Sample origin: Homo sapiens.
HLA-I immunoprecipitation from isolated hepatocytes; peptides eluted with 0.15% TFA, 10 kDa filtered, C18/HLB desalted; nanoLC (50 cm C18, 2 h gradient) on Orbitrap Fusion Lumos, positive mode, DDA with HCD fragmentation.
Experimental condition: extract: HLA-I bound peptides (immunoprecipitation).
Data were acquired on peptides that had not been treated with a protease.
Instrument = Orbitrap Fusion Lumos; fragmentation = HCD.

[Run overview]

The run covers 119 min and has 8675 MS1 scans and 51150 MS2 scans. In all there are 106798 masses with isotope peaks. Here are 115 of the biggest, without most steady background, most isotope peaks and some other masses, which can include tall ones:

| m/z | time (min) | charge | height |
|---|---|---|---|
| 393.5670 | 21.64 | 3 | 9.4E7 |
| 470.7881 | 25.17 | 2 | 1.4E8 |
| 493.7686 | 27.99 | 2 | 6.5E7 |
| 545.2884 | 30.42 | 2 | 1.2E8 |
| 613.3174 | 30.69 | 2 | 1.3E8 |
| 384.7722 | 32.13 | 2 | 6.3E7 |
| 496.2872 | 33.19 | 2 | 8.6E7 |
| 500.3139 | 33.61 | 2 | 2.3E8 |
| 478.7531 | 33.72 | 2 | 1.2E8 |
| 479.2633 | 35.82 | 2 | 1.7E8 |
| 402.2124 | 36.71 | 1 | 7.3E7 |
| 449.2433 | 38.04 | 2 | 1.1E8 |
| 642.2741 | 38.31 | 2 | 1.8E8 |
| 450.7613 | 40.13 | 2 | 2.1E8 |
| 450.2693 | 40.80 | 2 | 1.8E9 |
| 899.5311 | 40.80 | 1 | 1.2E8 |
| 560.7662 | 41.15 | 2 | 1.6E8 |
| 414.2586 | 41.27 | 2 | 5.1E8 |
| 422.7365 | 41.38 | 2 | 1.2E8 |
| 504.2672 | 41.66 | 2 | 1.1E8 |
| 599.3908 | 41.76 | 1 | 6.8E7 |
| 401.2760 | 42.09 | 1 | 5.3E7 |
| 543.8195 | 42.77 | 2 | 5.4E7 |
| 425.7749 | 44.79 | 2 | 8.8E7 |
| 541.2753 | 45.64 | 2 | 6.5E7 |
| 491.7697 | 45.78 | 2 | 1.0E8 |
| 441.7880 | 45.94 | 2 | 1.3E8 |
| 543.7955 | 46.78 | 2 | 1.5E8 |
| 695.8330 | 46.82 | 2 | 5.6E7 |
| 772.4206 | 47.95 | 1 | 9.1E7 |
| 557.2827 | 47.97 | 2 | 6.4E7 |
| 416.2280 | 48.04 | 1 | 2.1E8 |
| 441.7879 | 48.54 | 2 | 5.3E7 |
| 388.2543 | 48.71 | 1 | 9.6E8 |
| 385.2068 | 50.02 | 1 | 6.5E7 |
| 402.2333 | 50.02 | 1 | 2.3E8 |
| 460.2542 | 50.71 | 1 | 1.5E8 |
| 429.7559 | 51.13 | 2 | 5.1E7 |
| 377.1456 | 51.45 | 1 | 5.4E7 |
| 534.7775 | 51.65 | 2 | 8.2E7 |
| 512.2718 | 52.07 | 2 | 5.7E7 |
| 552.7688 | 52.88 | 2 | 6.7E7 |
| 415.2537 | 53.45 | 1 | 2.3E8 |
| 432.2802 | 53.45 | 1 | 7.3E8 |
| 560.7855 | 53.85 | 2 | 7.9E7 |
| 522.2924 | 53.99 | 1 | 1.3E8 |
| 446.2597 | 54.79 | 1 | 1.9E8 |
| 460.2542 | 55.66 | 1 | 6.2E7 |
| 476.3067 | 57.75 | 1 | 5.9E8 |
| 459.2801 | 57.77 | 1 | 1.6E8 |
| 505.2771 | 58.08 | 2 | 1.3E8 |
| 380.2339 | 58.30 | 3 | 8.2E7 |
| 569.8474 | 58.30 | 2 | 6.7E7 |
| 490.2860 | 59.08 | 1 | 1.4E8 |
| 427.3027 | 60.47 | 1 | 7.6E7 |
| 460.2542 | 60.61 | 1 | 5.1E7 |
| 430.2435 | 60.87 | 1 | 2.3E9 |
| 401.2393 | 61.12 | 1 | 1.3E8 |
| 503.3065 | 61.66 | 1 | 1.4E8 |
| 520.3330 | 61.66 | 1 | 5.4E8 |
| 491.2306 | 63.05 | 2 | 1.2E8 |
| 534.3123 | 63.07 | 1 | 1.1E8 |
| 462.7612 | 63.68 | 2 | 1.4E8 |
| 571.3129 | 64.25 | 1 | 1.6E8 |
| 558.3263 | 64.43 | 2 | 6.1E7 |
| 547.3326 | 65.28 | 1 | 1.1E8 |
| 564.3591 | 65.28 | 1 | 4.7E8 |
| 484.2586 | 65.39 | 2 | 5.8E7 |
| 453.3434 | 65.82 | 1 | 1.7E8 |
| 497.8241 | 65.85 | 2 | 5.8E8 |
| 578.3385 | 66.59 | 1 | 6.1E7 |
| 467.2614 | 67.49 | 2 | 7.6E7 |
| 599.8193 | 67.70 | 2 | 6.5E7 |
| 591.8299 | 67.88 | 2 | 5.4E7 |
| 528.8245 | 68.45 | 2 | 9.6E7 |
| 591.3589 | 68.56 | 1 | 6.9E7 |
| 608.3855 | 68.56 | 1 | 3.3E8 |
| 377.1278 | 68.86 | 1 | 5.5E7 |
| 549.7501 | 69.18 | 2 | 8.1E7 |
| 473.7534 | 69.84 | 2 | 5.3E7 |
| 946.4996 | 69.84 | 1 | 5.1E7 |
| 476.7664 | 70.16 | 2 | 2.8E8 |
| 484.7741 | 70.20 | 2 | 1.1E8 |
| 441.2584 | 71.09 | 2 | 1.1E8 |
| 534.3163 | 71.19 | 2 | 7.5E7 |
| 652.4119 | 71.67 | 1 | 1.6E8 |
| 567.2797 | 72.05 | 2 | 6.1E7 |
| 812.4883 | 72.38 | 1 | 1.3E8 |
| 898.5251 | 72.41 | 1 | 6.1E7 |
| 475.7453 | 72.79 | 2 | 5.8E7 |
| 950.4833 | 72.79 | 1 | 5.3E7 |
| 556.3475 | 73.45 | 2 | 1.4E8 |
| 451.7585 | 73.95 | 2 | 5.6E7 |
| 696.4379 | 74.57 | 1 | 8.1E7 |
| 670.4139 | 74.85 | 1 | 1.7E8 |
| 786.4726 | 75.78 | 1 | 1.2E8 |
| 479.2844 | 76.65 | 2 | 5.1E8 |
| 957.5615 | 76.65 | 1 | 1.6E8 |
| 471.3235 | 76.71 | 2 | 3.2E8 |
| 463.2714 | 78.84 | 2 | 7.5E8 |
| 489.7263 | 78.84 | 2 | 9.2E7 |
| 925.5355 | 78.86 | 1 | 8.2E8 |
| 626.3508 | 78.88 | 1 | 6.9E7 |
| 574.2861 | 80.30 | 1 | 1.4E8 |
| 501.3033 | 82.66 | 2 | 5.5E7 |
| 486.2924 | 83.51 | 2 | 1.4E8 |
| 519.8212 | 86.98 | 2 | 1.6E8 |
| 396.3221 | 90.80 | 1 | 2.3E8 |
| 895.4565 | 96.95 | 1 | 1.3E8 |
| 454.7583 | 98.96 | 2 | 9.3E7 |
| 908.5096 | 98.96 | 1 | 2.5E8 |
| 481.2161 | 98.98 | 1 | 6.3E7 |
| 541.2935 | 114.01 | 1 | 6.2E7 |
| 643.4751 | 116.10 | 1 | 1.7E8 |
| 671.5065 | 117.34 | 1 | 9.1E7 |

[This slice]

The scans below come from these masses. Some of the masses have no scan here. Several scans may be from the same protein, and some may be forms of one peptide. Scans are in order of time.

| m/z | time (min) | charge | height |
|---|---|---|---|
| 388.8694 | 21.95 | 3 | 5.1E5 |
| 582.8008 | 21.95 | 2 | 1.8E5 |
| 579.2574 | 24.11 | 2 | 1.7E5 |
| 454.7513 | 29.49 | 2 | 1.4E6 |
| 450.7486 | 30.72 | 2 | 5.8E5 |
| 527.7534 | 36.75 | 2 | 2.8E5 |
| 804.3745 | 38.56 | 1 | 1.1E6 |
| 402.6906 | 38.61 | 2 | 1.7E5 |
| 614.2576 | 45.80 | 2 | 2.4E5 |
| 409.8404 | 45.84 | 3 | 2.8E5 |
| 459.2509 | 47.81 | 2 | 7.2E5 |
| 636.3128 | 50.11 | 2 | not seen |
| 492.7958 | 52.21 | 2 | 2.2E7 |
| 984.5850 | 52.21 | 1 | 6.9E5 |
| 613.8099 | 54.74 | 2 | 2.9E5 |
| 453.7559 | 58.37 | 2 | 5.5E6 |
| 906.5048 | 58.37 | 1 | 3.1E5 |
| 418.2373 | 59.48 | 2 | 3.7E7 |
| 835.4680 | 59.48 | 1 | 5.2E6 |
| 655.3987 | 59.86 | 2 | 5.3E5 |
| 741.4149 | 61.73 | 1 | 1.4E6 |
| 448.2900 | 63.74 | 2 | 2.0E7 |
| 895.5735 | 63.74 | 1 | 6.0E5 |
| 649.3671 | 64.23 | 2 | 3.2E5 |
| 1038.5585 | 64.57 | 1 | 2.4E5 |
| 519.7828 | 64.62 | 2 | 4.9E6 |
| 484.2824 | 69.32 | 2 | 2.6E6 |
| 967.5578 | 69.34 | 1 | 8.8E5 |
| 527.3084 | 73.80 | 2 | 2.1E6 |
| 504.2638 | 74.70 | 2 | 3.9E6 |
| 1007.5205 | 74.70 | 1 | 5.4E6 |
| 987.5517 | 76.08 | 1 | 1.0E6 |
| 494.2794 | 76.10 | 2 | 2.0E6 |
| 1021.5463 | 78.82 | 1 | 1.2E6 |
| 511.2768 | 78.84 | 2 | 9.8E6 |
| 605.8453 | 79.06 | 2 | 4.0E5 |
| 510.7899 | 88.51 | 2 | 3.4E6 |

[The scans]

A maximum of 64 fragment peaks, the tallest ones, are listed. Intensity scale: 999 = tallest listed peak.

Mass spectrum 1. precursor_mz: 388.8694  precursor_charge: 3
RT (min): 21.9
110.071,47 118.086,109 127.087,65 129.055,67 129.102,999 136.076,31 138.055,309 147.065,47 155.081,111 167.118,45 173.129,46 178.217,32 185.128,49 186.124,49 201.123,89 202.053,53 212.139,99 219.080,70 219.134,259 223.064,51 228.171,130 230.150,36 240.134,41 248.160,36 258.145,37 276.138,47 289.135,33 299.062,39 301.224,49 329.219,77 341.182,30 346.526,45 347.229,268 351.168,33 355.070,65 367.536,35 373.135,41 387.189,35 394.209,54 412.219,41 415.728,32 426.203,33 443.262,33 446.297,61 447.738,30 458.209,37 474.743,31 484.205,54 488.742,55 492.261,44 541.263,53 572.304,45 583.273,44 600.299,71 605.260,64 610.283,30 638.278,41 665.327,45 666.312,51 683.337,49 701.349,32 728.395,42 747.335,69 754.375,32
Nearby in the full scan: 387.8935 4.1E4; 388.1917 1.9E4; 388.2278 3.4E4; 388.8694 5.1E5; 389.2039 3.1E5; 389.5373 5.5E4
Marked peaks: 118.09 (y1) | 155.08 (b2-CH4SO) | 201.12 (y2-H2O) | 219.08 (b2) | 219.13 (y2) | 329.22 (y3-H2O) | 347.23 (y3) | 367.54 (p-CH4SO+++) | 373.14 (internal-EEN) | 387.19 (internal-KEE) | 412.22 (b4-CH4SO) | 443.26 (internal-NVKT) | 446.30 (y4) | 458.21 (b4-H2O) | 541.26 (b5-CH4SO) | 605.26 (b5) | 754.38 (b7-CH4SO)
Proposed sequence: AM[Oxidation]KEENVKTV (0.99)
Protein: Carbamoyl-phosphate synthase [ammonia], mitochondrial (CPS1, P31327)

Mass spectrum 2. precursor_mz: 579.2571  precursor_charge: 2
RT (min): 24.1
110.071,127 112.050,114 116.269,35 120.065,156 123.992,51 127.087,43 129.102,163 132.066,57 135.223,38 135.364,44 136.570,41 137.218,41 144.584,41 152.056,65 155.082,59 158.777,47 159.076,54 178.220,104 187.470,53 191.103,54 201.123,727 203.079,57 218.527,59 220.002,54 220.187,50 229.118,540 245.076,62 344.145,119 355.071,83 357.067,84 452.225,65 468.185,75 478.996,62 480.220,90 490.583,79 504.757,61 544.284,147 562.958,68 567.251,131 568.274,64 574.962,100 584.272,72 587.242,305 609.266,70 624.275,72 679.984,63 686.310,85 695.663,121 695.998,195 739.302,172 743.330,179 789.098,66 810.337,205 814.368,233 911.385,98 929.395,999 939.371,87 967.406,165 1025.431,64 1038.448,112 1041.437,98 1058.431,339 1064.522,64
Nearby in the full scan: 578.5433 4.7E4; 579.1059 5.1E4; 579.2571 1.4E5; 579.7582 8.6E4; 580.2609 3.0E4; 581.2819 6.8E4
Marked peaks: 110.07 (imm(H)) | 120.07 (y1) | 191.10 (y2) | 201.12 (a2) | 229.12 (b2) | 245.08 (internal-ED) | 344.15 (b3) | 587.24 (y6) | 686.31 (y7) | 743.33 (y8) | 814.37 (y9) | 911.39 (y10-H2O) | 929.40 (y10) | 967.41 (b10) | 1038.45 (b11) | 1058.43 (y11)
Proposed sequence: VEDAGVHSGDAT (0.99)
Protein: Carbamoyl-phosphate synthase [ammonia], mitochondrial (CPS1, P31327)

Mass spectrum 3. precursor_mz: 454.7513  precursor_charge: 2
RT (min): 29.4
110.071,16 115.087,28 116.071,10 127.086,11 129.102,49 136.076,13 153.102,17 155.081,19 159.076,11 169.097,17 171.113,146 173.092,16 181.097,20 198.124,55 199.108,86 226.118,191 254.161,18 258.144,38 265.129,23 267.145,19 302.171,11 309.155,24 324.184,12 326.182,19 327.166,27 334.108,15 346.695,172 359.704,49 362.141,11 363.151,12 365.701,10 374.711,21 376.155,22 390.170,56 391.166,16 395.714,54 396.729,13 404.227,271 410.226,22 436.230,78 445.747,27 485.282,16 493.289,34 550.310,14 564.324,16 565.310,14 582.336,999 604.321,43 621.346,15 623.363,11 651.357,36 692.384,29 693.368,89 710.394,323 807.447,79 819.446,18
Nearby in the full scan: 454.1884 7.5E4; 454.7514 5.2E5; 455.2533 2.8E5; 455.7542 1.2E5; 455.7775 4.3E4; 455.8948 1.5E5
Marked peaks: 169.10 (internal-AP) | 171.11 (a2) | 181.10 (b2-H2O) | 198.12 (internal-PQ-CO) | 199.11 (b2) | 226.12 (internal-PQ) | 254.16 (internal-PR) | 258.14 (y3) | 309.16 (b3-H2O) | 326.18 (b6++) | 327.17 (b3) | 365.70 (b7-H2O++) | 374.71 (b7++) | 395.71 (y8-NH3++) | 404.23 (y8++) | 410.23 (b8++) | 445.75 (p-H2O++) | 485.28 (y5) | 493.29 (internal-PRAPA) | 550.31 (internal-PQPRA) | 565.31 (y6-NH3) | 582.34 (y6) | 623.36 (a6) | 651.36 (b6) | 693.37 (y7-NH3) | 710.39 (y7) | 807.45 (y8) | 819.45 (b8)
Proposed sequence: TPQPRAPAA (0.99)
Protein: Proline-rich nuclear receptor coactivator 1 (PNRC1, Q12796)

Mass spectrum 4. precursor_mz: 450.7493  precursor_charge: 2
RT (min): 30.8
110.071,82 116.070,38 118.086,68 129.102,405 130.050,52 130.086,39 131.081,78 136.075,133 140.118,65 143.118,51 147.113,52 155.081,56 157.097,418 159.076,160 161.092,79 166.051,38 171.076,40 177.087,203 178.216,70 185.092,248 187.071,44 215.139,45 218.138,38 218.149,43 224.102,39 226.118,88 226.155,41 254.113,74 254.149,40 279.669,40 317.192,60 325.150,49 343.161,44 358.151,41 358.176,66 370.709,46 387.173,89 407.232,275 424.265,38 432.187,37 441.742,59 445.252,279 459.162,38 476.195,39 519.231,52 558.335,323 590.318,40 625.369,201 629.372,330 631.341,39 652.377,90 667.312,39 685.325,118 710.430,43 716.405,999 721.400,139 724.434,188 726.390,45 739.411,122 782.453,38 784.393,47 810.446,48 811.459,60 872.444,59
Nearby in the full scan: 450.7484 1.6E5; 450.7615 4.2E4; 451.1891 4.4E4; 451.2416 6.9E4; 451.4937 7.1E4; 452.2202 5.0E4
Marked peaks: 131.08 (internal-SA-CO) | 157.10 (a2) | 159.08 (internal-SA) | 161.09 (y2) | 185.09 (b2) | 254.11 (b3-H2O) | 279.67 (y5++) | 317.19 (y3) | 325.15 (b4-H2O) | 343.16 (b4) | 370.71 (b7++) | 407.23 (y8++) | 441.74 (p-H2O++) | 445.25 (y4) | 558.34 (y5) | 629.37 (y6) | 716.41 (y7)
Proposed sequence: SPSALQRAA (0.99)
Protein: Voltage-gated inwardly rectifying potassium channel KCNH7 (KCNH7, Q9NS40)

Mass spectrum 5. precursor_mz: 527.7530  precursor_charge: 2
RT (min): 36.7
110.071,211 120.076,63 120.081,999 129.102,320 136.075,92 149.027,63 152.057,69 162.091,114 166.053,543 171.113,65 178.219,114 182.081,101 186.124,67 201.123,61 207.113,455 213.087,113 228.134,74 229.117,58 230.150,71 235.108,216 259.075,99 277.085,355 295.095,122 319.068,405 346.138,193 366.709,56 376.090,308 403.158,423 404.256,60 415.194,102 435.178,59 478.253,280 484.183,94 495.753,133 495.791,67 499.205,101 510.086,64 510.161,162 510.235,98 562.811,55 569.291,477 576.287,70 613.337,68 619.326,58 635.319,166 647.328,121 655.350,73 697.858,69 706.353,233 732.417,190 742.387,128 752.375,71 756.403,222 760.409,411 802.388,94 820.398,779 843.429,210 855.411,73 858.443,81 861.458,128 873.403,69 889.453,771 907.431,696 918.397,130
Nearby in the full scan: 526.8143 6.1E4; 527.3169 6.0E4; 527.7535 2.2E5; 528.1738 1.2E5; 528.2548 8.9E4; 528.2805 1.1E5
Marked peaks: 120.08 (imm(F)) | 166.05 (y1) | 207.11 (a2) | 235.11 (b2) | 277.09 (y2-H2O) | 295.10 (y2) | 403.16 (b4-NH3) | 495.75 (p-CH4SO++) | 576.29 (b5) | 635.32 (y5) | 647.33 (b6) | 706.35 (y6) | 732.42 (a7) | 756.40 (y7-CH4SO) | 760.41 (b7) | 802.39 (y7-H2O) | 820.40 (y7) | 843.43 (y8-CH4SO) | 861.46 (a8) | 889.45 (b8) | 907.43 (y8)
Proposed sequence: FSNARALEM[Oxidation] (0.99)
Protein: Zinc finger protein ZFPM2 (ZFPM2, Q8WW38)

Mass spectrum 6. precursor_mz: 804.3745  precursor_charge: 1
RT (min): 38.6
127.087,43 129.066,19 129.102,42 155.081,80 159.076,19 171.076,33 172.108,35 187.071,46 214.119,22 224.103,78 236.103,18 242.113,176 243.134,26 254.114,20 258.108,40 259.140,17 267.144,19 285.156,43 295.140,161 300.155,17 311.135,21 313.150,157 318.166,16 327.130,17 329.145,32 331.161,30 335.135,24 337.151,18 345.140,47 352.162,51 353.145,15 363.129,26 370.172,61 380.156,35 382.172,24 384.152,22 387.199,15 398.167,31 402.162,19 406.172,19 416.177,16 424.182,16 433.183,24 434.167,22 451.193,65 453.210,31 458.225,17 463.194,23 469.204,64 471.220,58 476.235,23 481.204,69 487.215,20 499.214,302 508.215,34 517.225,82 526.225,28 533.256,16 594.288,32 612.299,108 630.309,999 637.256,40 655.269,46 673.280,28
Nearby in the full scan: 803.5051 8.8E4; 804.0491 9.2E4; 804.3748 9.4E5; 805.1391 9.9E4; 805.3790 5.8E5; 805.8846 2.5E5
Marked peaks: 224.10 (internal-SPG-H2O) | 242.11 (internal-SPG) | 243.13 (y2-H2O) | 258.11 (internal-AGE) | 300.16 (y3-H2O) | 311.14 (b4-H2O) | 313.15 (internal-PGSA) | 318.17 (y3) | 329.15 (b4) | 345.14 (internal-SAGE) | 370.17 (internal-PGSAG) | 398.17 (b5-H2O) | 416.18 (b5) | 458.23 (y5-H2O) | 469.20 (b6-H2O) | 476.24 (y5) | 487.22 (b6) | 499.21 (internal-PGSAGE) | 526.23 (b7-H2O) | 533.26 (y6) | 612.30 (y7-H2O) | 630.31 (y7) | 655.27 (b8-H2O) | 673.28 (b8)
Proposed sequence: SSPGSAGEL (0.99)
Protein: Cyclic AMP-responsive element-binding protein 3-like protein 2 (CREB3L2, Q70SY1)

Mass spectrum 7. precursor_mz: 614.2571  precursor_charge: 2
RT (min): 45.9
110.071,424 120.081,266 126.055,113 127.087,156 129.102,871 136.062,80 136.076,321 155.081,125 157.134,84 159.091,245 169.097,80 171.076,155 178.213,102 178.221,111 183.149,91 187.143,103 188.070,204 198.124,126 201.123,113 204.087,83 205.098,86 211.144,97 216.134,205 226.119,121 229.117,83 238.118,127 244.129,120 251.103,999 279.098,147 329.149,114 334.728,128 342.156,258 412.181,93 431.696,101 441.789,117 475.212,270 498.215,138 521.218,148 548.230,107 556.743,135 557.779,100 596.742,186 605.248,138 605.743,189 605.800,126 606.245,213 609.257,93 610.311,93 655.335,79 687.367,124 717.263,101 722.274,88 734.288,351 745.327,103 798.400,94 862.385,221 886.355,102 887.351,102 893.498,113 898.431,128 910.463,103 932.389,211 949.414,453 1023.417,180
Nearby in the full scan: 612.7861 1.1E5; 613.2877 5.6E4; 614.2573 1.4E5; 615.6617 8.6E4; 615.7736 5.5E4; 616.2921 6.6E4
Marked peaks: 110.07 (imm(H)) | 136.08 (imm(Y)) | 159.09 (imm(W)) | 198.12 (internal-SK-H2O) | 205.10 (y1) | 216.13 (internal-SK) | 244.13 (internal-KD) | 251.10 (a2) | 279.10 (b2) | 342.16 (y2) | 431.70 (y6++) | 475.21 (y7++) | 548.23 (y8-NH3++) | 556.74 (y8++) | 605.25 (p-H2O++) | 605.74 (p-NH3++) | 606.25 (p-NH3++ M+1) | 609.26 (b5) | 717.26 (y5-NH3) | 734.29 (y5) | 862.39 (y6) | 886.36 (b7) | 887.35 (b7 M+1) | 932.39 (y7-NH3) | 949.41 (y7) | 1023.42 (b8)
Proposed sequence: DYSKDYNHW (0.99)
Protein: Carbamoyl-phosphate synthase [ammonia], mitochondrial (CPS1, P31327)

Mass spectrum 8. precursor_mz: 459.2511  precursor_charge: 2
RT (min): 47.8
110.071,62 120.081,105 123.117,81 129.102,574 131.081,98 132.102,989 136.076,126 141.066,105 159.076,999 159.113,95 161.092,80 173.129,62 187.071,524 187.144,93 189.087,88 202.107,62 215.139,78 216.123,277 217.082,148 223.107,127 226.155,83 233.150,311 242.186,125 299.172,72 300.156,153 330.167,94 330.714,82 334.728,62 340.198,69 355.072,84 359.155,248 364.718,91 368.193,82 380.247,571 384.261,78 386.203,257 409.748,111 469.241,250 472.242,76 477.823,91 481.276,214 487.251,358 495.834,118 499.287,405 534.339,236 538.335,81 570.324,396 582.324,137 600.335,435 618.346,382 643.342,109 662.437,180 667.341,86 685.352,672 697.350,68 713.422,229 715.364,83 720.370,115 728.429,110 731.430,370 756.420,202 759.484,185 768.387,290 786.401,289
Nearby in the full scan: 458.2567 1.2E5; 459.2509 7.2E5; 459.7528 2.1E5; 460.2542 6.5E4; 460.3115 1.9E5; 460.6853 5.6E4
Marked peaks: 132.10 (y1) | 159.08 (a2) | 187.07 (b2) | 189.09 (internal-DT-CO) | 215.14 (y2-H2O) | 217.08 (internal-DT) | 233.15 (y2) | 242.19 (internal-LK) | 300.16 (b3) | 330.17 (y3-H2O) | 359.16 (internal-AADT) | 384.26 (internal-ALKA) | 386.20 (internal-KAAD) | 472.24 (y5-H2O) | 481.28 (b5-H2O) | 499.29 (b5) | 570.32 (b6) | 600.34 (y6-H2O) | 618.35 (y6) | 667.34 (b7-H2O) | 685.35 (b7) | 713.42 (y7-H2O) | 731.43 (y7) | 768.39 (b8-H2O) | 786.40 (b8)
Proposed sequence: DALKAADTI (0.99)
Protein: Carbamoyl-phosphate synthase [ammonia], mitochondrial (CPS1, P31327)

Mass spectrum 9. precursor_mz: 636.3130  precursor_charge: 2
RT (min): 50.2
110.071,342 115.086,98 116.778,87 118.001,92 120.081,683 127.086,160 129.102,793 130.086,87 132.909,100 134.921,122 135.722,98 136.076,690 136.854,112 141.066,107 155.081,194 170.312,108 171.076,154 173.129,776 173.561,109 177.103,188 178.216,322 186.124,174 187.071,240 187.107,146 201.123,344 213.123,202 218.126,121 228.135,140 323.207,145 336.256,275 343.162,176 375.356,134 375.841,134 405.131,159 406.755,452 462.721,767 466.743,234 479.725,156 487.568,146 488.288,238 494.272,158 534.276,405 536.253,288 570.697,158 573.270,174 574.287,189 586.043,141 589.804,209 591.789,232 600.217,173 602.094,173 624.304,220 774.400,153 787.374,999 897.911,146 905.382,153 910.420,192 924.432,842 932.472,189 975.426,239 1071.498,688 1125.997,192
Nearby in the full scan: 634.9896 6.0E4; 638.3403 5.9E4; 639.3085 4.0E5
Marked peaks: 110.07 (imm(H)) | 120.08 (imm(F)) | 136.08 (imm(Y)) | 173.13 (a2) | 201.12 (b2) | 462.72 (y7++) | 466.74 (b7++) | 536.25 (y8++) | 591.79 (b9++) | 624.30 (y5) | 787.37 (y6) | 924.43 (y7) | 932.47 (b7) | 1071.50 (y8)
Proposed sequence: SLFHYRQYSA (0.99)
Protein: Carbamoyl-phosphate synthase [ammonia], mitochondrial (CPS1, P31327)

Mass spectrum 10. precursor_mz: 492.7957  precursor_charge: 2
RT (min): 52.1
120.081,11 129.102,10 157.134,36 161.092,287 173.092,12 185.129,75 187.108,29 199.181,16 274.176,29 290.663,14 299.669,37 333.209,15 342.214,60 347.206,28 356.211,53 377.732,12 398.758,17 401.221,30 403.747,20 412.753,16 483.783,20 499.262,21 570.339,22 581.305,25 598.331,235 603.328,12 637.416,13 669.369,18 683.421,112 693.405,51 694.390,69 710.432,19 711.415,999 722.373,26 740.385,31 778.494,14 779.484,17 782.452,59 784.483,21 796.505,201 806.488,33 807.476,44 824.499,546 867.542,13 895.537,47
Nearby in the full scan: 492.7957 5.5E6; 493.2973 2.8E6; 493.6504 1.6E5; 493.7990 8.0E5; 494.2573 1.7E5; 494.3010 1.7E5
Marked peaks: 157.13 (internal-IA-CO) | 161.09 (y2) | 185.13 (internal-IA) | 274.18 (y3) | 290.66 (b5-H2O++) | 299.67 (b5++) | 347.21 (b6-H2O++) | 356.21 (b6++) | 403.75 (b7-H2O++) | 412.75 (b7++) | 499.26 (b4) | 570.34 (a5) | 581.31 (b5-NH3) | 598.33 (b5) | 683.42 (a6) | 693.41 (b6-H2O) | 694.39 (b6-NH3) | 711.42 (b6) | 796.51 (a7) | 806.49 (b7-H2O) | 807.48 (b7-NH3) | 824.50 (b7) | 867.54 (a8) | 895.54 (b8)
Proposed sequence: QVRDVIIAA (0.99)
Protein: Phospholipase A and acyltransferase 3 (PLAAT3, P53816)

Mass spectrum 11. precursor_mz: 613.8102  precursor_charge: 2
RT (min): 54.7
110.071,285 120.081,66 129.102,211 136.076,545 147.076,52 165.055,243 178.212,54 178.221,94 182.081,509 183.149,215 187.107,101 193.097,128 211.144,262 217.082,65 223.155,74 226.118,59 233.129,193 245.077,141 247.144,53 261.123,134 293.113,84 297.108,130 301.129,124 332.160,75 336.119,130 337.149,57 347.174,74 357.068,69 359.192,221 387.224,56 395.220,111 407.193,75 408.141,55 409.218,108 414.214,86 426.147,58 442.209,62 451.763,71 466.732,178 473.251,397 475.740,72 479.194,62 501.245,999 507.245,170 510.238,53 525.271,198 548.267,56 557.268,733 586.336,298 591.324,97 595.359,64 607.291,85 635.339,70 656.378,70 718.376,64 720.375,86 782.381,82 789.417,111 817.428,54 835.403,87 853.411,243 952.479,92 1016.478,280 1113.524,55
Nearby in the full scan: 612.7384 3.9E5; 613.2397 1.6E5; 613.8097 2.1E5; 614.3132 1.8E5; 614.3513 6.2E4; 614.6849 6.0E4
Marked peaks: 136.08 (imm(Y)) | 182.08 (y1) | 183.15 (a2) | 211.14 (b2) | 297.11 (y2) | 332.16 (internal-PYA) | 347.17 (internal-AM[Oxidation]K) | 409.22 (b7++) | 479.19 (internal-PYAM[Oxidation]) | 507.25 (y4) | 510.24 (internal-YAM[Oxidation]K) | 525.27 (y9-CH4SO++) | 548.27 (y9-H2O++) | 557.27 (y9++) | 607.29 (internal-PYAM[Oxidation]K) | 635.34 (y5) | 656.38 (b6-CH4SO) | 718.38 (y6-CH4SO) | 720.38 (b6) | 782.38 (y6) | 789.42 (y7-CH4SO) | 817.43 (b7) | 835.40 (y7-H2O) | 853.41 (y7) | 952.48 (y8-CH4SO) | 1016.48 (y8) | 1113.52 (y9)
Proposed sequence: LPYAM[Oxidation]KPIDY (0.99)
Protein: Sterol-4-alpha-carboxylate 3-dehydrogenase, decarboxylating (NSDHL, Q15738)

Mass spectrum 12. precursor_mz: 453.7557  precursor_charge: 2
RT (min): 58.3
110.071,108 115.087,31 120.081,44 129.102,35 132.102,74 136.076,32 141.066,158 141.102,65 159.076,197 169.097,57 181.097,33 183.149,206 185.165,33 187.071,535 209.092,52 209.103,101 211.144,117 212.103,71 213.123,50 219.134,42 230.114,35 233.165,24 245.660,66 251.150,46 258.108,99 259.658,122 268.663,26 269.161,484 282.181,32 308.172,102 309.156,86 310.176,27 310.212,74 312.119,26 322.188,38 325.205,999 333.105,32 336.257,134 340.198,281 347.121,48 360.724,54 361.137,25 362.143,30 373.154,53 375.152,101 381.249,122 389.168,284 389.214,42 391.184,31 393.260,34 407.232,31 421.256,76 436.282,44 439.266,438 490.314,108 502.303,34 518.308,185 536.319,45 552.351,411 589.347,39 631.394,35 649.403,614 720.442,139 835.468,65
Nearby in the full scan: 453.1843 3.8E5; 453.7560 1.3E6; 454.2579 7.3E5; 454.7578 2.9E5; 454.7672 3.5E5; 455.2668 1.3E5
Marked peaks: 110.07 (imm(H)) | 132.10 (y1) | 141.10 (internal-AP-CO) | 159.08 (a2) | 169.10 (internal-AP) | 183.15 (internal-PI-CO) | 187.07 (b2) | 209.10 (internal-AH) | 211.14 (internal-PI) | 230.11 (a3) | 251.15 (y2-H2O) | 258.11 (b3) | 269.16 (y2) | 282.18 (internal-API) | 308.17 (internal-VAH) | 310.21 (internal-PIV) | 322.19 (y3-H2O) | 325.21 (y6++) | 340.20 (y3) | 360.72 (y7++) | 381.25 (internal-APIV) | 421.26 (y4-H2O) | 439.27 (y4) | 518.31 (internal-PIVAH) | 552.35 (y5) | 649.40 (y6) | 720.44 (y7) | 835.47 (y8)
Proposed sequence: ADAPIVAHL (0.99)
Protein: Carnitine O-palmitoyltransferase 1, liver isoform (CPT1A, P50416)

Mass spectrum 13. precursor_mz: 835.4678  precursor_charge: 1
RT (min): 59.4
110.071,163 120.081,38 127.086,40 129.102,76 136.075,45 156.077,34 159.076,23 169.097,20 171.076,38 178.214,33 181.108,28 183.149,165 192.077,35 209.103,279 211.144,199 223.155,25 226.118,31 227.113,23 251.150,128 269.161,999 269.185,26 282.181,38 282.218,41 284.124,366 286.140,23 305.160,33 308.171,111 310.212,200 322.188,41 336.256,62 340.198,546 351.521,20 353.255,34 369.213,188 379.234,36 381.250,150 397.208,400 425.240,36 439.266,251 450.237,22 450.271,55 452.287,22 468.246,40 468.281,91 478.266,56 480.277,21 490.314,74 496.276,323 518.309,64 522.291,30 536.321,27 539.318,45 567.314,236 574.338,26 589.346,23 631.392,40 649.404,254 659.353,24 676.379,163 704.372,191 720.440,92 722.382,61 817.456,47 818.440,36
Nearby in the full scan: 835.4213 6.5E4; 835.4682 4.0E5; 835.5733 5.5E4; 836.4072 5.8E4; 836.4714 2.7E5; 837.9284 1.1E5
Against scan 12, this peptide measures about 71.04 Da lighter. Recurring here: that scan's y2, y3, y4, y6 and y7.
Marked peaks: 110.07 (imm(H)) | 159.08 (a2) | 169.10 (internal-AP) | 181.11 (internal-AH-CO) | 183.15 (internal-PI-CO) | 209.10 (internal-AH) | 211.14 (internal-PI) | 251.15 (y2-H2O) | 269.16 (y2) | 282.18 (internal-API) | 284.12 (b3) | 308.17 (internal-VAH) | 310.21 (internal-PIV) | 322.19 (y3-H2O) | 340.20 (y3) | 369.21 (a4) | 381.25 (internal-APIV) | 397.21 (b4) | 439.27 (y4) | 468.28 (a5) | 478.27 (b5-H2O) | 496.28 (b5) | 518.31 (internal-PIVAH) | 539.32 (a6) | 567.31 (b6) | 649.40 (y6) | 676.38 (a7) | 704.37 (b7) | 720.44 (y7) | 817.46 (p-H2O) | 818.44 (p-NH3)
Proposed sequence: DAPIVAHL (0.99)
Protein: Carnitine O-palmitoyltransferase 1, liver isoform (CPT1A, P50416)

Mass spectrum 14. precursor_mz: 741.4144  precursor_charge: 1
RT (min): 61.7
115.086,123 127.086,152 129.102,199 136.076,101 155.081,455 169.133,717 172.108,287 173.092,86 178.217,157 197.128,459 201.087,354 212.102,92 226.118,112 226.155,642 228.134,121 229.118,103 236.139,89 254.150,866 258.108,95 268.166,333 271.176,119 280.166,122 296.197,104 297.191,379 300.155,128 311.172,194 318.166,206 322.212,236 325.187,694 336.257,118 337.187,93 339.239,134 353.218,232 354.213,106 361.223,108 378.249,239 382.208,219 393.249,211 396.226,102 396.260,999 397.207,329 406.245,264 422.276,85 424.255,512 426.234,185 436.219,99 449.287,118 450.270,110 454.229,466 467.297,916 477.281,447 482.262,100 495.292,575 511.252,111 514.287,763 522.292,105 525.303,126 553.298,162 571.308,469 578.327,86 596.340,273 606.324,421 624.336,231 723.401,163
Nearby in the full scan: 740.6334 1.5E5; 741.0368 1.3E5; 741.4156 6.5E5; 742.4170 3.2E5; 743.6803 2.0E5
Marked peaks: 228.13 (b3) | 229.12 (y2-H2O) | 254.15 (internal-GPV) | 268.17 (internal-LGP) | 297.19 (a4) | 300.16 (y3-H2O) | 318.17 (y3) | 325.19 (b4) | 396.26 (a5) | 397.21 (internal-PVAE) | 406.25 (b5-H2O) | 424.26 (b5) | 467.30 (a6) | 477.28 (b6-H2O) | 495.29 (b6) | 514.29 (y5) | 553.30 (y6-H2O) | 571.31 (y6) | 596.34 (a7) | 606.32 (b7-H2O) | 624.34 (b7) | 723.40 (p-H2O)
Proposed sequence: GLGPVAEV (0.95)
Protein: Cdc42 effector protein 1 (CDC42EP1, Q00587)

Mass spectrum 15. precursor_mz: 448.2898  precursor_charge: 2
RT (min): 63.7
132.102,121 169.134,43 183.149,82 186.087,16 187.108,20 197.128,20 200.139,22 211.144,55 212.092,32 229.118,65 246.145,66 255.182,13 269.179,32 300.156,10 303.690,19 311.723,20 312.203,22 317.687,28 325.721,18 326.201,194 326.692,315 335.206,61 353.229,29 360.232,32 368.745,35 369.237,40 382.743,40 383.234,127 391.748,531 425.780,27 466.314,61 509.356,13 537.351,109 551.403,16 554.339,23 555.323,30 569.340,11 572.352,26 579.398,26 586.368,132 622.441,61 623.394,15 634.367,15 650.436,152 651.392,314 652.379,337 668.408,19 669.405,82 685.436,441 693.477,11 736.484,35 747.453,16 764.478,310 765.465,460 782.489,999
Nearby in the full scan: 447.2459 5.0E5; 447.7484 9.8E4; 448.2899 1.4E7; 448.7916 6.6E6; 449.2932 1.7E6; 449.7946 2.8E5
Marked peaks: 132.10 (y1) | 169.13 (internal-PV-CO) | 183.15 (a2) | 186.09 (internal-AN) | 197.13 (internal-PV) | 211.14 (b2) | 229.12 (y2-NH3) | 246.15 (y2) | 300.16 (y3-NH3) | 325.72 (b6++) | 353.23 (internal-PVR) | 382.74 (b7++) | 383.23 (y7-NH3++) | 391.75 (y7++) | 466.31 (b4) | 537.35 (internal-PVRLA) | 551.40 (a5) | 569.34 (y5-NH3) | 579.40 (b5) | 586.37 (y5) | 622.44 (a6) | 650.44 (b6) | 651.39 (internal-PVRLAN) | 668.41 (y6-NH3) | 685.44 (y6) | 736.48 (a7) | 747.45 (b7-NH3) | 764.48 (b7) | 765.47 (y7-NH3) | 782.49 (y7)
Proposed sequence: LPVRLANI (0.99)
Protein: [Pyruvate dehydrogenase (acetyl-transferring)] kinase isozyme 1, mitochondrial (PDK1, Q15118) (or a close relative)

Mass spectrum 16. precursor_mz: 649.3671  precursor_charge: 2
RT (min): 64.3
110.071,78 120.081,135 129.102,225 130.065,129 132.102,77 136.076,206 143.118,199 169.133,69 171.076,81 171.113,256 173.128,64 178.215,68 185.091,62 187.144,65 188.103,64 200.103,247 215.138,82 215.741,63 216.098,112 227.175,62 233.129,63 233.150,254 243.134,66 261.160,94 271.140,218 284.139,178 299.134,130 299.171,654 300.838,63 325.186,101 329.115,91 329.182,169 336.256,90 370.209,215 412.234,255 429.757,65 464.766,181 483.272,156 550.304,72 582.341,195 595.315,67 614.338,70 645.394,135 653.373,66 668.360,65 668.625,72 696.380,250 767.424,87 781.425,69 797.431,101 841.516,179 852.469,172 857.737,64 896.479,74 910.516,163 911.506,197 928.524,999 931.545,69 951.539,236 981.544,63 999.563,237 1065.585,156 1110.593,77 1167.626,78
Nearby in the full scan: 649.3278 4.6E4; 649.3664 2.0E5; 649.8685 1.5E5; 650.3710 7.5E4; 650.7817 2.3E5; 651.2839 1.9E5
Marked peaks: 132.10 (y1) | 143.12 (a2) | 171.11 (b2) | 188.10 (internal-NT-CO) | 200.10 (internal-AQ) | 215.14 (y2-H2O) | 216.10 (internal-NT) | 233.15 (y2) | 271.14 (internal-AQA) | 284.14 (internal-PW) | 299.17 (b3) | 329.18 (y3-H2O) | 370.21 (b4) | 412.23 (internal-PWK) | 464.77 (y8++) | 483.27 (internal-APWK) | 582.34 (internal-PWKAV) | 645.39 (y6) | 696.38 (internal-PWKAVN) | 852.47 (b8) | 910.52 (y8-H2O) | 911.51 (y8-NH3) | 928.52 (y8) | 951.54 (b9) | 981.54 (y9-H2O) | 999.56 (y9) | 1065.59 (b10) | 1110.59 (y10-NH3)
Proposed sequence: VAQAPWKAVNTL (0.99)
Protein: Carbamoyl-phosphate synthase [ammonia], mitochondrial (CPS1, P31327)

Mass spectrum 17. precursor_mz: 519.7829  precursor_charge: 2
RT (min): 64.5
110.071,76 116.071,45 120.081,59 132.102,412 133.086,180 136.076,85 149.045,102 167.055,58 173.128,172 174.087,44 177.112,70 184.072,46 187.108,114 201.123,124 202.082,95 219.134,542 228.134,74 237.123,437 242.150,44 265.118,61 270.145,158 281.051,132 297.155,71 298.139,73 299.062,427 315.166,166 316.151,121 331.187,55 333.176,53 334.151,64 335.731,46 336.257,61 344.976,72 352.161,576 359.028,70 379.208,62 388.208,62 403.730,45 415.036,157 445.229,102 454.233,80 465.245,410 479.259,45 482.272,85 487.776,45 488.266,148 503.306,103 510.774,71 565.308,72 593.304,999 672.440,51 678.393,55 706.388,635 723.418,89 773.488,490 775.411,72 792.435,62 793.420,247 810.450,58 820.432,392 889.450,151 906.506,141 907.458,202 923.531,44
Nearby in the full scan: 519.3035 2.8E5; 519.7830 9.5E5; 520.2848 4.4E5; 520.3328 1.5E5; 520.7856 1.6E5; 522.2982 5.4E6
Marked peaks: 110.07 (imm(H)) | 132.10 (y1) | 174.09 (internal-NS-CO) | 184.07 (internal-NS-H2O) | 187.11 (a2) | 201.12 (y2-H2O) | 202.08 (internal-NS) | 219.13 (y2) | 228.13 (internal-IN) | 242.15 (internal-IQ) | 297.16 (b5++) | 315.17 (y3-H2O) | 316.15 (y3-NH3) | 333.18 (y3) | 334.15 (b3-H2O) | 352.16 (b3) | 379.21 (internal-HIQ) | 403.73 (y7-H2O++) | 445.23 (b8-H2O++) | 454.23 (b8++) | 465.25 (b4) | 510.77 (p-H2O++) | 565.31 (a5) | 593.30 (b5) | 678.39 (a6) | 706.39 (b6) | 792.44 (a7) | 820.43 (b7) | 889.45 (b8-H2O) | 906.51 (y8-NH3) | 907.46 (b8) | 923.53 (y8)
Proposed sequence: DVHIQINSI (0.99)
Protein: E3 ubiquitin-protein ligase RNFT1 (RNFT1, Q5M7Z0)

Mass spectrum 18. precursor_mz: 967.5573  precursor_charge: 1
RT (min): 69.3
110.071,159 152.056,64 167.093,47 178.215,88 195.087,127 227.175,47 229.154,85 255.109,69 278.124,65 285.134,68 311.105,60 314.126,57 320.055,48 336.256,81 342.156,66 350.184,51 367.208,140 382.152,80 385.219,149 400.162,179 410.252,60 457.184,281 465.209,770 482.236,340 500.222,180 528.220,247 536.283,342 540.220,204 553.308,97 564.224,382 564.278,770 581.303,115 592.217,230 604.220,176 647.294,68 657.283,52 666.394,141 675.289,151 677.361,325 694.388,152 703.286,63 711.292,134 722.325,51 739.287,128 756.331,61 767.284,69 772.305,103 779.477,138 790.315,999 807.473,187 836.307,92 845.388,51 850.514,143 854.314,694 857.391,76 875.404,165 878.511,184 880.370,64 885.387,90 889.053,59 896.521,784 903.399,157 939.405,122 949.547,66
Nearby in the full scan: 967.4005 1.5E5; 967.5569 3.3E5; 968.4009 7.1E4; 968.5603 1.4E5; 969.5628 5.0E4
Against scan 10, the neutral mass is about 17.03 Da lighter. Shifted by that mass: that scan's b4 to 482.24, b5 to 581.30, b6 to 694.39, b7 to 807.47, b8 to 878.51.
Marked peaks: 367.21 (b3) | 465.21 (b4-NH3) | 482.24 (b4) | 553.31 (a5) | 564.28 (b5-NH3) | 581.30 (b5) | 666.39 (a6) | 677.36 (b6-NH3) | 694.39 (b6) | 779.48 (a7) | 807.47 (b7) | 850.51 (a8) | 878.51 (b8) | 949.55 (p-H2O)
Proposed sequence: [Gln->pyro-Glu]-QVRDVIIAA (0.99)
Protein: Phospholipase A and acyltransferase 3 (PLAAT3, P53816)

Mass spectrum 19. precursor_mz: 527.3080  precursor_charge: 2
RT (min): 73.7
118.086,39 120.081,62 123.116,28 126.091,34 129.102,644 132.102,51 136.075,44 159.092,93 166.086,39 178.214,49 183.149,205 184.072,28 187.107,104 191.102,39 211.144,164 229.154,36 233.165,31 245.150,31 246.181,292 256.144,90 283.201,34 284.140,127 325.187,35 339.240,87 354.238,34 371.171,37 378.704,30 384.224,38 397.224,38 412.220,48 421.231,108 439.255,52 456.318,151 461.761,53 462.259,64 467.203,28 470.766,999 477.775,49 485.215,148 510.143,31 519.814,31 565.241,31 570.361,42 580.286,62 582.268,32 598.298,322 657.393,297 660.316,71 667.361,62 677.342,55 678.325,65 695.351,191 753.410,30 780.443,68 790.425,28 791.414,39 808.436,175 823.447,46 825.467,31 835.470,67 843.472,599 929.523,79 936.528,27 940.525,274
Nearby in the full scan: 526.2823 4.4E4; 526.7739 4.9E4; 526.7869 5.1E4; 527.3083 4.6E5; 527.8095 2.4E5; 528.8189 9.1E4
Marked peaks: 118.09 (y1) | 159.09 (imm(W)) | 183.15 (a2) | 211.14 (b2) | 229.15 (y2-NH3) | 246.18 (y2) | 256.14 (internal-PW-CO) | 284.14 (internal-PW) | 325.19 (internal-NPL) | 339.24 (internal-PLK) | 371.17 (internal-PWS) | 397.22 (b3) | 412.22 (internal-SNPL) | 456.32 (y4) | 461.76 (y8-H2O++) | 470.77 (y8++) | 485.22 (internal-PWSN) | 570.36 (y5) | 580.29 (b5-H2O) | 582.27 (internal-PWSNP) | 598.30 (b5) | 657.39 (y6) | 667.36 (a6) | 677.34 (b6-H2O) | 678.33 (b6-NH3) | 695.35 (b6) | 780.44 (a7) | 790.43 (b7-H2O) | 791.41 (b7-NH3) | 808.44 (b7) | 825.47 (y7-H2O) | 843.47 (y7) | 936.53 (b8) | 940.53 (y8)
Proposed sequence: LPWSNPLKV (0.99)
Protein: tRNA (guanine(6)-N(2))-methyltransferase THUMP3 (THUMPD3, Q9BV44)

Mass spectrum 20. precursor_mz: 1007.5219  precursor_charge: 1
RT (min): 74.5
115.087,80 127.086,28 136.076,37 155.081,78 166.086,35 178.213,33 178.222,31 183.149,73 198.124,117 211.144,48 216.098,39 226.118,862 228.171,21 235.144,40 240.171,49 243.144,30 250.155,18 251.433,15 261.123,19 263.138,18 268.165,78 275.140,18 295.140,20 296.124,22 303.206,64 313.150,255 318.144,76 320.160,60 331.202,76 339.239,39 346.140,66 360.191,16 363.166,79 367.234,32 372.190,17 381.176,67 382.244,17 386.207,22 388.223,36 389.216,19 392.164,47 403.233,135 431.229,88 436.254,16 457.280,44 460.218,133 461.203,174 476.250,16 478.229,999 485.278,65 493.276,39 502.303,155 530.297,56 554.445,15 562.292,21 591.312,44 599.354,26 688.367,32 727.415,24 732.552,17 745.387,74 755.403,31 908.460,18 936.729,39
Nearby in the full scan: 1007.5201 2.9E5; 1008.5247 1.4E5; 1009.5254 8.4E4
Marked peaks: 136.08 (imm(Y)) | 166.09 (y1) | 235.14 (a2) | 263.14 (b2) | 268.17 (internal-GPL) | 295.14 (internal-PQS-H2O) | 313.15 (internal-PQS) | 318.14 (internal-YGP) | 320.16 (b3) | 363.17 (y3-H2O) | 381.18 (y3) | 431.23 (internal-YGPL) | 436.25 (internal-PLPQ) | 460.22 (y4-H2O) | 461.20 (y4-NH3) | 478.23 (y4) | 502.30 (a5) | 530.30 (b5) | 591.31 (y5) | 688.37 (y6) | 727.42 (a7) | 745.39 (y7) | 755.40 (b7)
Proposed sequence: VYGPLPQSF (0.99)
Protein: Cytochrome c oxidase subunit 4 isoform 1, mitochondrial (COX4I1, P13073)

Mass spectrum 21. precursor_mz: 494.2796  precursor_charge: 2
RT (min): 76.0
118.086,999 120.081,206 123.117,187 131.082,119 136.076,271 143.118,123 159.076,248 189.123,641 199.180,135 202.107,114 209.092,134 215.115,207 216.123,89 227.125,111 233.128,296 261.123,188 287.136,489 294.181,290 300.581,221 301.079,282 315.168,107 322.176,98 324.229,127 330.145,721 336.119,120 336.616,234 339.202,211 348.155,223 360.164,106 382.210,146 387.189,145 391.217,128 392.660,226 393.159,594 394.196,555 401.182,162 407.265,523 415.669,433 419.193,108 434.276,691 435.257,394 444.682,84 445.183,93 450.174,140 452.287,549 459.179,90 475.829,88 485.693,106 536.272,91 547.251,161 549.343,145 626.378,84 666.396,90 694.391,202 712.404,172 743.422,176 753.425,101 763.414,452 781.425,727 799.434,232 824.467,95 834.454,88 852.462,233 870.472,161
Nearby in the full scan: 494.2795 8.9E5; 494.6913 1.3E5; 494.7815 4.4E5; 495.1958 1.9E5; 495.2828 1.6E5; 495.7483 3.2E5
Marked peaks: 118.09 (y1) | 136.08 (imm(Y)) | 189.12 (y2) | 209.09 (b2-NH3) | 322.18 (b3-NH3) | 324.23 (internal-PLL) | 330.15 (internal-PYS-H2O) | 339.20 (b3) | 348.16 (internal-PYS) | 419.19 (internal-PYSA) | 434.28 (b4-H2O) | 435.26 (b4-NH3) | 452.29 (b4) | 536.27 (y5) | 549.34 (b5) | 694.39 (b6-H2O) | 712.40 (b6) | 781.43 (b7-H2O) | 799.43 (b7) | 852.46 (b8-H2O) | 870.47 (b8)
Proposed sequence: QPLLPYSAV (0.99)
Protein: Coiled-coil domain-containing protein 71 (CCDC71, Q8IV32)

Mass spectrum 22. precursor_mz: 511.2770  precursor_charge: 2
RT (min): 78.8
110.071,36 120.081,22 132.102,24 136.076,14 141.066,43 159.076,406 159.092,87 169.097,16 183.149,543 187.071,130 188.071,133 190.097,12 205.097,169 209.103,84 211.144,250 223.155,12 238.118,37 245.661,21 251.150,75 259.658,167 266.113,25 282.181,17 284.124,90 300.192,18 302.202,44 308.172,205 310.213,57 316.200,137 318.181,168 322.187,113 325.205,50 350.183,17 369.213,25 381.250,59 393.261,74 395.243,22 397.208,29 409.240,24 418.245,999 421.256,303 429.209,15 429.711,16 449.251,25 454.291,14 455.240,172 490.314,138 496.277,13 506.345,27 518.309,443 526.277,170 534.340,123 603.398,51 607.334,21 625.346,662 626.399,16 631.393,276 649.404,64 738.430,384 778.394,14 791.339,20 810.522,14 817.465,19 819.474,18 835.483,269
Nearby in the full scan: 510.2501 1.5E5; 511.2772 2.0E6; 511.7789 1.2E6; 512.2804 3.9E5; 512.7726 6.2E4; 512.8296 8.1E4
Relative to scan 13, this peptide measures about 186.08 Da heavier. Shared peaks include scan 13's b3, b4 and b5. Shifted by that mass: that scan's y2 to 455.24 (y3 here), y3 to 526.28 (y4 here), y4 to 625.35 (y5 here), y6 to 835.48 (y7 here).
Marked peaks: 110.07 (imm(H)) | 159.08 (a2) | 159.09 (imm(W)) | 169.10 (internal-AP) | 183.15 (internal-PI-CO) | 187.07 (b2) | 205.10 (y1) | 209.10 (internal-AH) | 211.14 (internal-PI) | 223.16 (internal-HL-CO) | 251.15 (internal-HL) | 266.11 (b3-H2O) | 282.18 (internal-API) | 284.12 (b3) | 308.17 (internal-VAH) | 310.21 (internal-PIV) | 318.18 (y2) | 322.19 (internal-AHL) | 369.21 (a4) | 381.25 (internal-APIV) | 397.21 (b4) | 418.25 (y7++) | 421.26 (internal-IVAH) | 455.24 (y3) | 496.28 (b5) | 518.31 (internal-PIVAH) | 526.28 (y4) | 625.35 (y5) | 631.39 (internal-PIVAHL) | 738.43 (y6) | 835.48 (y7)
Proposed sequence: DAPIVAHLW (0.99)
Protein: Carnitine O-palmitoyltransferase 1, liver isoform (CPT1A, P50416)

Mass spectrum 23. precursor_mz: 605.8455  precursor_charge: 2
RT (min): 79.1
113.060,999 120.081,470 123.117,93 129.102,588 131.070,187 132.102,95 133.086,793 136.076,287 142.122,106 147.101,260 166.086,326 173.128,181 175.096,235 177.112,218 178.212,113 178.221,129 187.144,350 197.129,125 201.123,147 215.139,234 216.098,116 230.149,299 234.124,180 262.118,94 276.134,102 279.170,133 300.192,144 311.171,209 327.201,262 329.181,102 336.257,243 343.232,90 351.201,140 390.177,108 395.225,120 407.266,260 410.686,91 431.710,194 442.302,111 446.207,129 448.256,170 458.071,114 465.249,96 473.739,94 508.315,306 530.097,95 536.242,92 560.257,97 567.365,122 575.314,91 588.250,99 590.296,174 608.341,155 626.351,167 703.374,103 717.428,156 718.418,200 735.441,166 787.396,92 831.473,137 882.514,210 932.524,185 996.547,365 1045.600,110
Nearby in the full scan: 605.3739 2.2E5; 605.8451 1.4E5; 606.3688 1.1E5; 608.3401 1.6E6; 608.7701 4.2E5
Marked peaks: 120.08 (imm(F)) | 166.09 (y1) | 187.14 (a2) | 197.13 (b2-H2O) | 215.14 (b2) | 279.17 (y2) | 311.17 (b3-H2O) | 329.18 (b3) | 343.23 (internal-TKL) | 390.18 (internal-NFQ) | 407.27 (y3) | 442.30 (internal-VTKL) | 508.32 (y4) | 703.37 (b6) | 717.43 (y6-H2O) | 718.42 (y6-NH3) | 735.44 (y6) | 787.40 (b7-NH3) | 882.51 (y7) | 932.52 (b8) | 996.55 (y8) | 1045.60 (b9)
Proposed sequence: LTNFQVTKLF (0.99)
Protein: Carbamoyl-phosphate synthase [ammonia], mitochondrial (CPS1, P31327)

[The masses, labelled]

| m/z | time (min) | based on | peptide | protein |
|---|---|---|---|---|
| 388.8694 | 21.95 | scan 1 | AM[Oxidation]KEENVKTV | CPS1 |
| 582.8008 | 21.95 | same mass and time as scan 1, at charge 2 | AM[Oxidation]KEENVKTV | CPS1 |
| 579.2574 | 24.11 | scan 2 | VEDAGVHSGDAT | CPS1 |
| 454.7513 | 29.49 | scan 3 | TPQPRAPAA | PNRC1 |
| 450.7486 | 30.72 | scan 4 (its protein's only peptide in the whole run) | SPSALQRAA | KCNH7 (rests on one peptide) |
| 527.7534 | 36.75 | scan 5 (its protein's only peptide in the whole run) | FSNARALEM[Oxidation] | ZFPM2 (rests on one peptide) |
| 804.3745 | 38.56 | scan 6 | SSPGSAGEL | CREB3L2 |
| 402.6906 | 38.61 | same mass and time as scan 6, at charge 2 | SSPGSAGEL | CREB3L2 |
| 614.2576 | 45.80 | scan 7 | DYSKDYNHW | CPS1 |
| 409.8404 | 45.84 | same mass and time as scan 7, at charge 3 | DYSKDYNHW | CPS1 |
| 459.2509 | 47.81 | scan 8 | DALKAADTI | CPS1 |
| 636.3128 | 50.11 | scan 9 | SLFHYRQYSA | CPS1 |
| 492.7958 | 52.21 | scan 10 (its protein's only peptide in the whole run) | QVRDVIIAA | PLAAT3 (rests on one peptide) |
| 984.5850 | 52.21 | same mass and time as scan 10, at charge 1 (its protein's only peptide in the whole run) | QVRDVIIAA | PLAAT3 (rests on one peptide) |
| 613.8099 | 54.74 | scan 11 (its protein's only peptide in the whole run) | LPYAM[Oxidation]KPIDY | NSDHL (rests on one peptide) |
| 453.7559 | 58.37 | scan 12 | ADAPIVAHL | CPT1A |
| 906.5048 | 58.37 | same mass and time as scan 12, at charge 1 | ADAPIVAHL | CPT1A |
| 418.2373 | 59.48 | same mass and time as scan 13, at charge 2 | DAPIVAHL | CPT1A |
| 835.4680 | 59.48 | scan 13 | DAPIVAHL | CPT1A |
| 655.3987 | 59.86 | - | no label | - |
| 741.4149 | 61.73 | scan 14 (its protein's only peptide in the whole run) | GLGPVAEV | CDC42EP1 (rests on one peptide) |
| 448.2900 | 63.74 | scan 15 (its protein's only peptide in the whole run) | LPVRLANI | PDK1 (or a close relative) (rests on one peptide) |
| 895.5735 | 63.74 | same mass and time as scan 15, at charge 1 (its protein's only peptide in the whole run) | LPVRLANI | PDK1 (or a close relative) (rests on one peptide) |
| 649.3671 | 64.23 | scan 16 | VAQAPWKAVNTL | CPS1 |
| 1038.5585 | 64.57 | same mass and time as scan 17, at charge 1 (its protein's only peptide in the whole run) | DVHIQINSI | RNFT1 (rests on one peptide) |
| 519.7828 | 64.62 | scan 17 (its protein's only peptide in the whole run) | DVHIQINSI | RNFT1 (rests on one peptide) |
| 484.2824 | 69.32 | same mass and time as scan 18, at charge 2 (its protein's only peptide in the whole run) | [Gln->pyro-Glu]-QVRDVIIAA | PLAAT3 (rests on one peptide) |
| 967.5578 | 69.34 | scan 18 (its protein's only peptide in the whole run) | [Gln->pyro-Glu]-QVRDVIIAA | PLAAT3 (rests on one peptide) |
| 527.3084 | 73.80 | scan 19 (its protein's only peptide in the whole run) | LPWSNPLKV | THUMPD3 (rests on one peptide) |
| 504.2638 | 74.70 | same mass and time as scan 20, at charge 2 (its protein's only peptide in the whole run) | VYGPLPQSF | COX4I1 (rests on one peptide) |
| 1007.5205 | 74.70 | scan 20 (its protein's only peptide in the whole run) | VYGPLPQSF | COX4I1 (rests on one peptide) |
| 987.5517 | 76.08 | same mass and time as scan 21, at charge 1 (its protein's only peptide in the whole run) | QPLLPYSAV | CCDC71 (rests on one peptide) |
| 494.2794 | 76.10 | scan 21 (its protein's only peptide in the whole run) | QPLLPYSAV | CCDC71 (rests on one peptide) |
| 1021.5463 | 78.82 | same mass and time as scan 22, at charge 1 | DAPIVAHLW | CPT1A |
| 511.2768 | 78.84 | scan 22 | DAPIVAHLW | CPT1A |
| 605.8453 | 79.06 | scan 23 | LTNFQVTKLF | CPS1 |
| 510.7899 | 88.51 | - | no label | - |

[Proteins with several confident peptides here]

- Scans 1, 2, 7, 8, 9, 16 and 23: 7 peptides of Carbamoyl-phosphate synthase [ammonia], mitochondrial (CPS1, P31327). These scans cover residues 135-143, 451-460, 572-580, 1101-1112, 1196-1207, 1464-1473 and 1487-1496 of its 1500 residues.
- Scans 12, 13 and 22: 3 peptides of Carnitine O-palmitoyltransferase 1, liver isoform (CPT1A, P50416). These scans cover residues 476-485 of its 773 residues.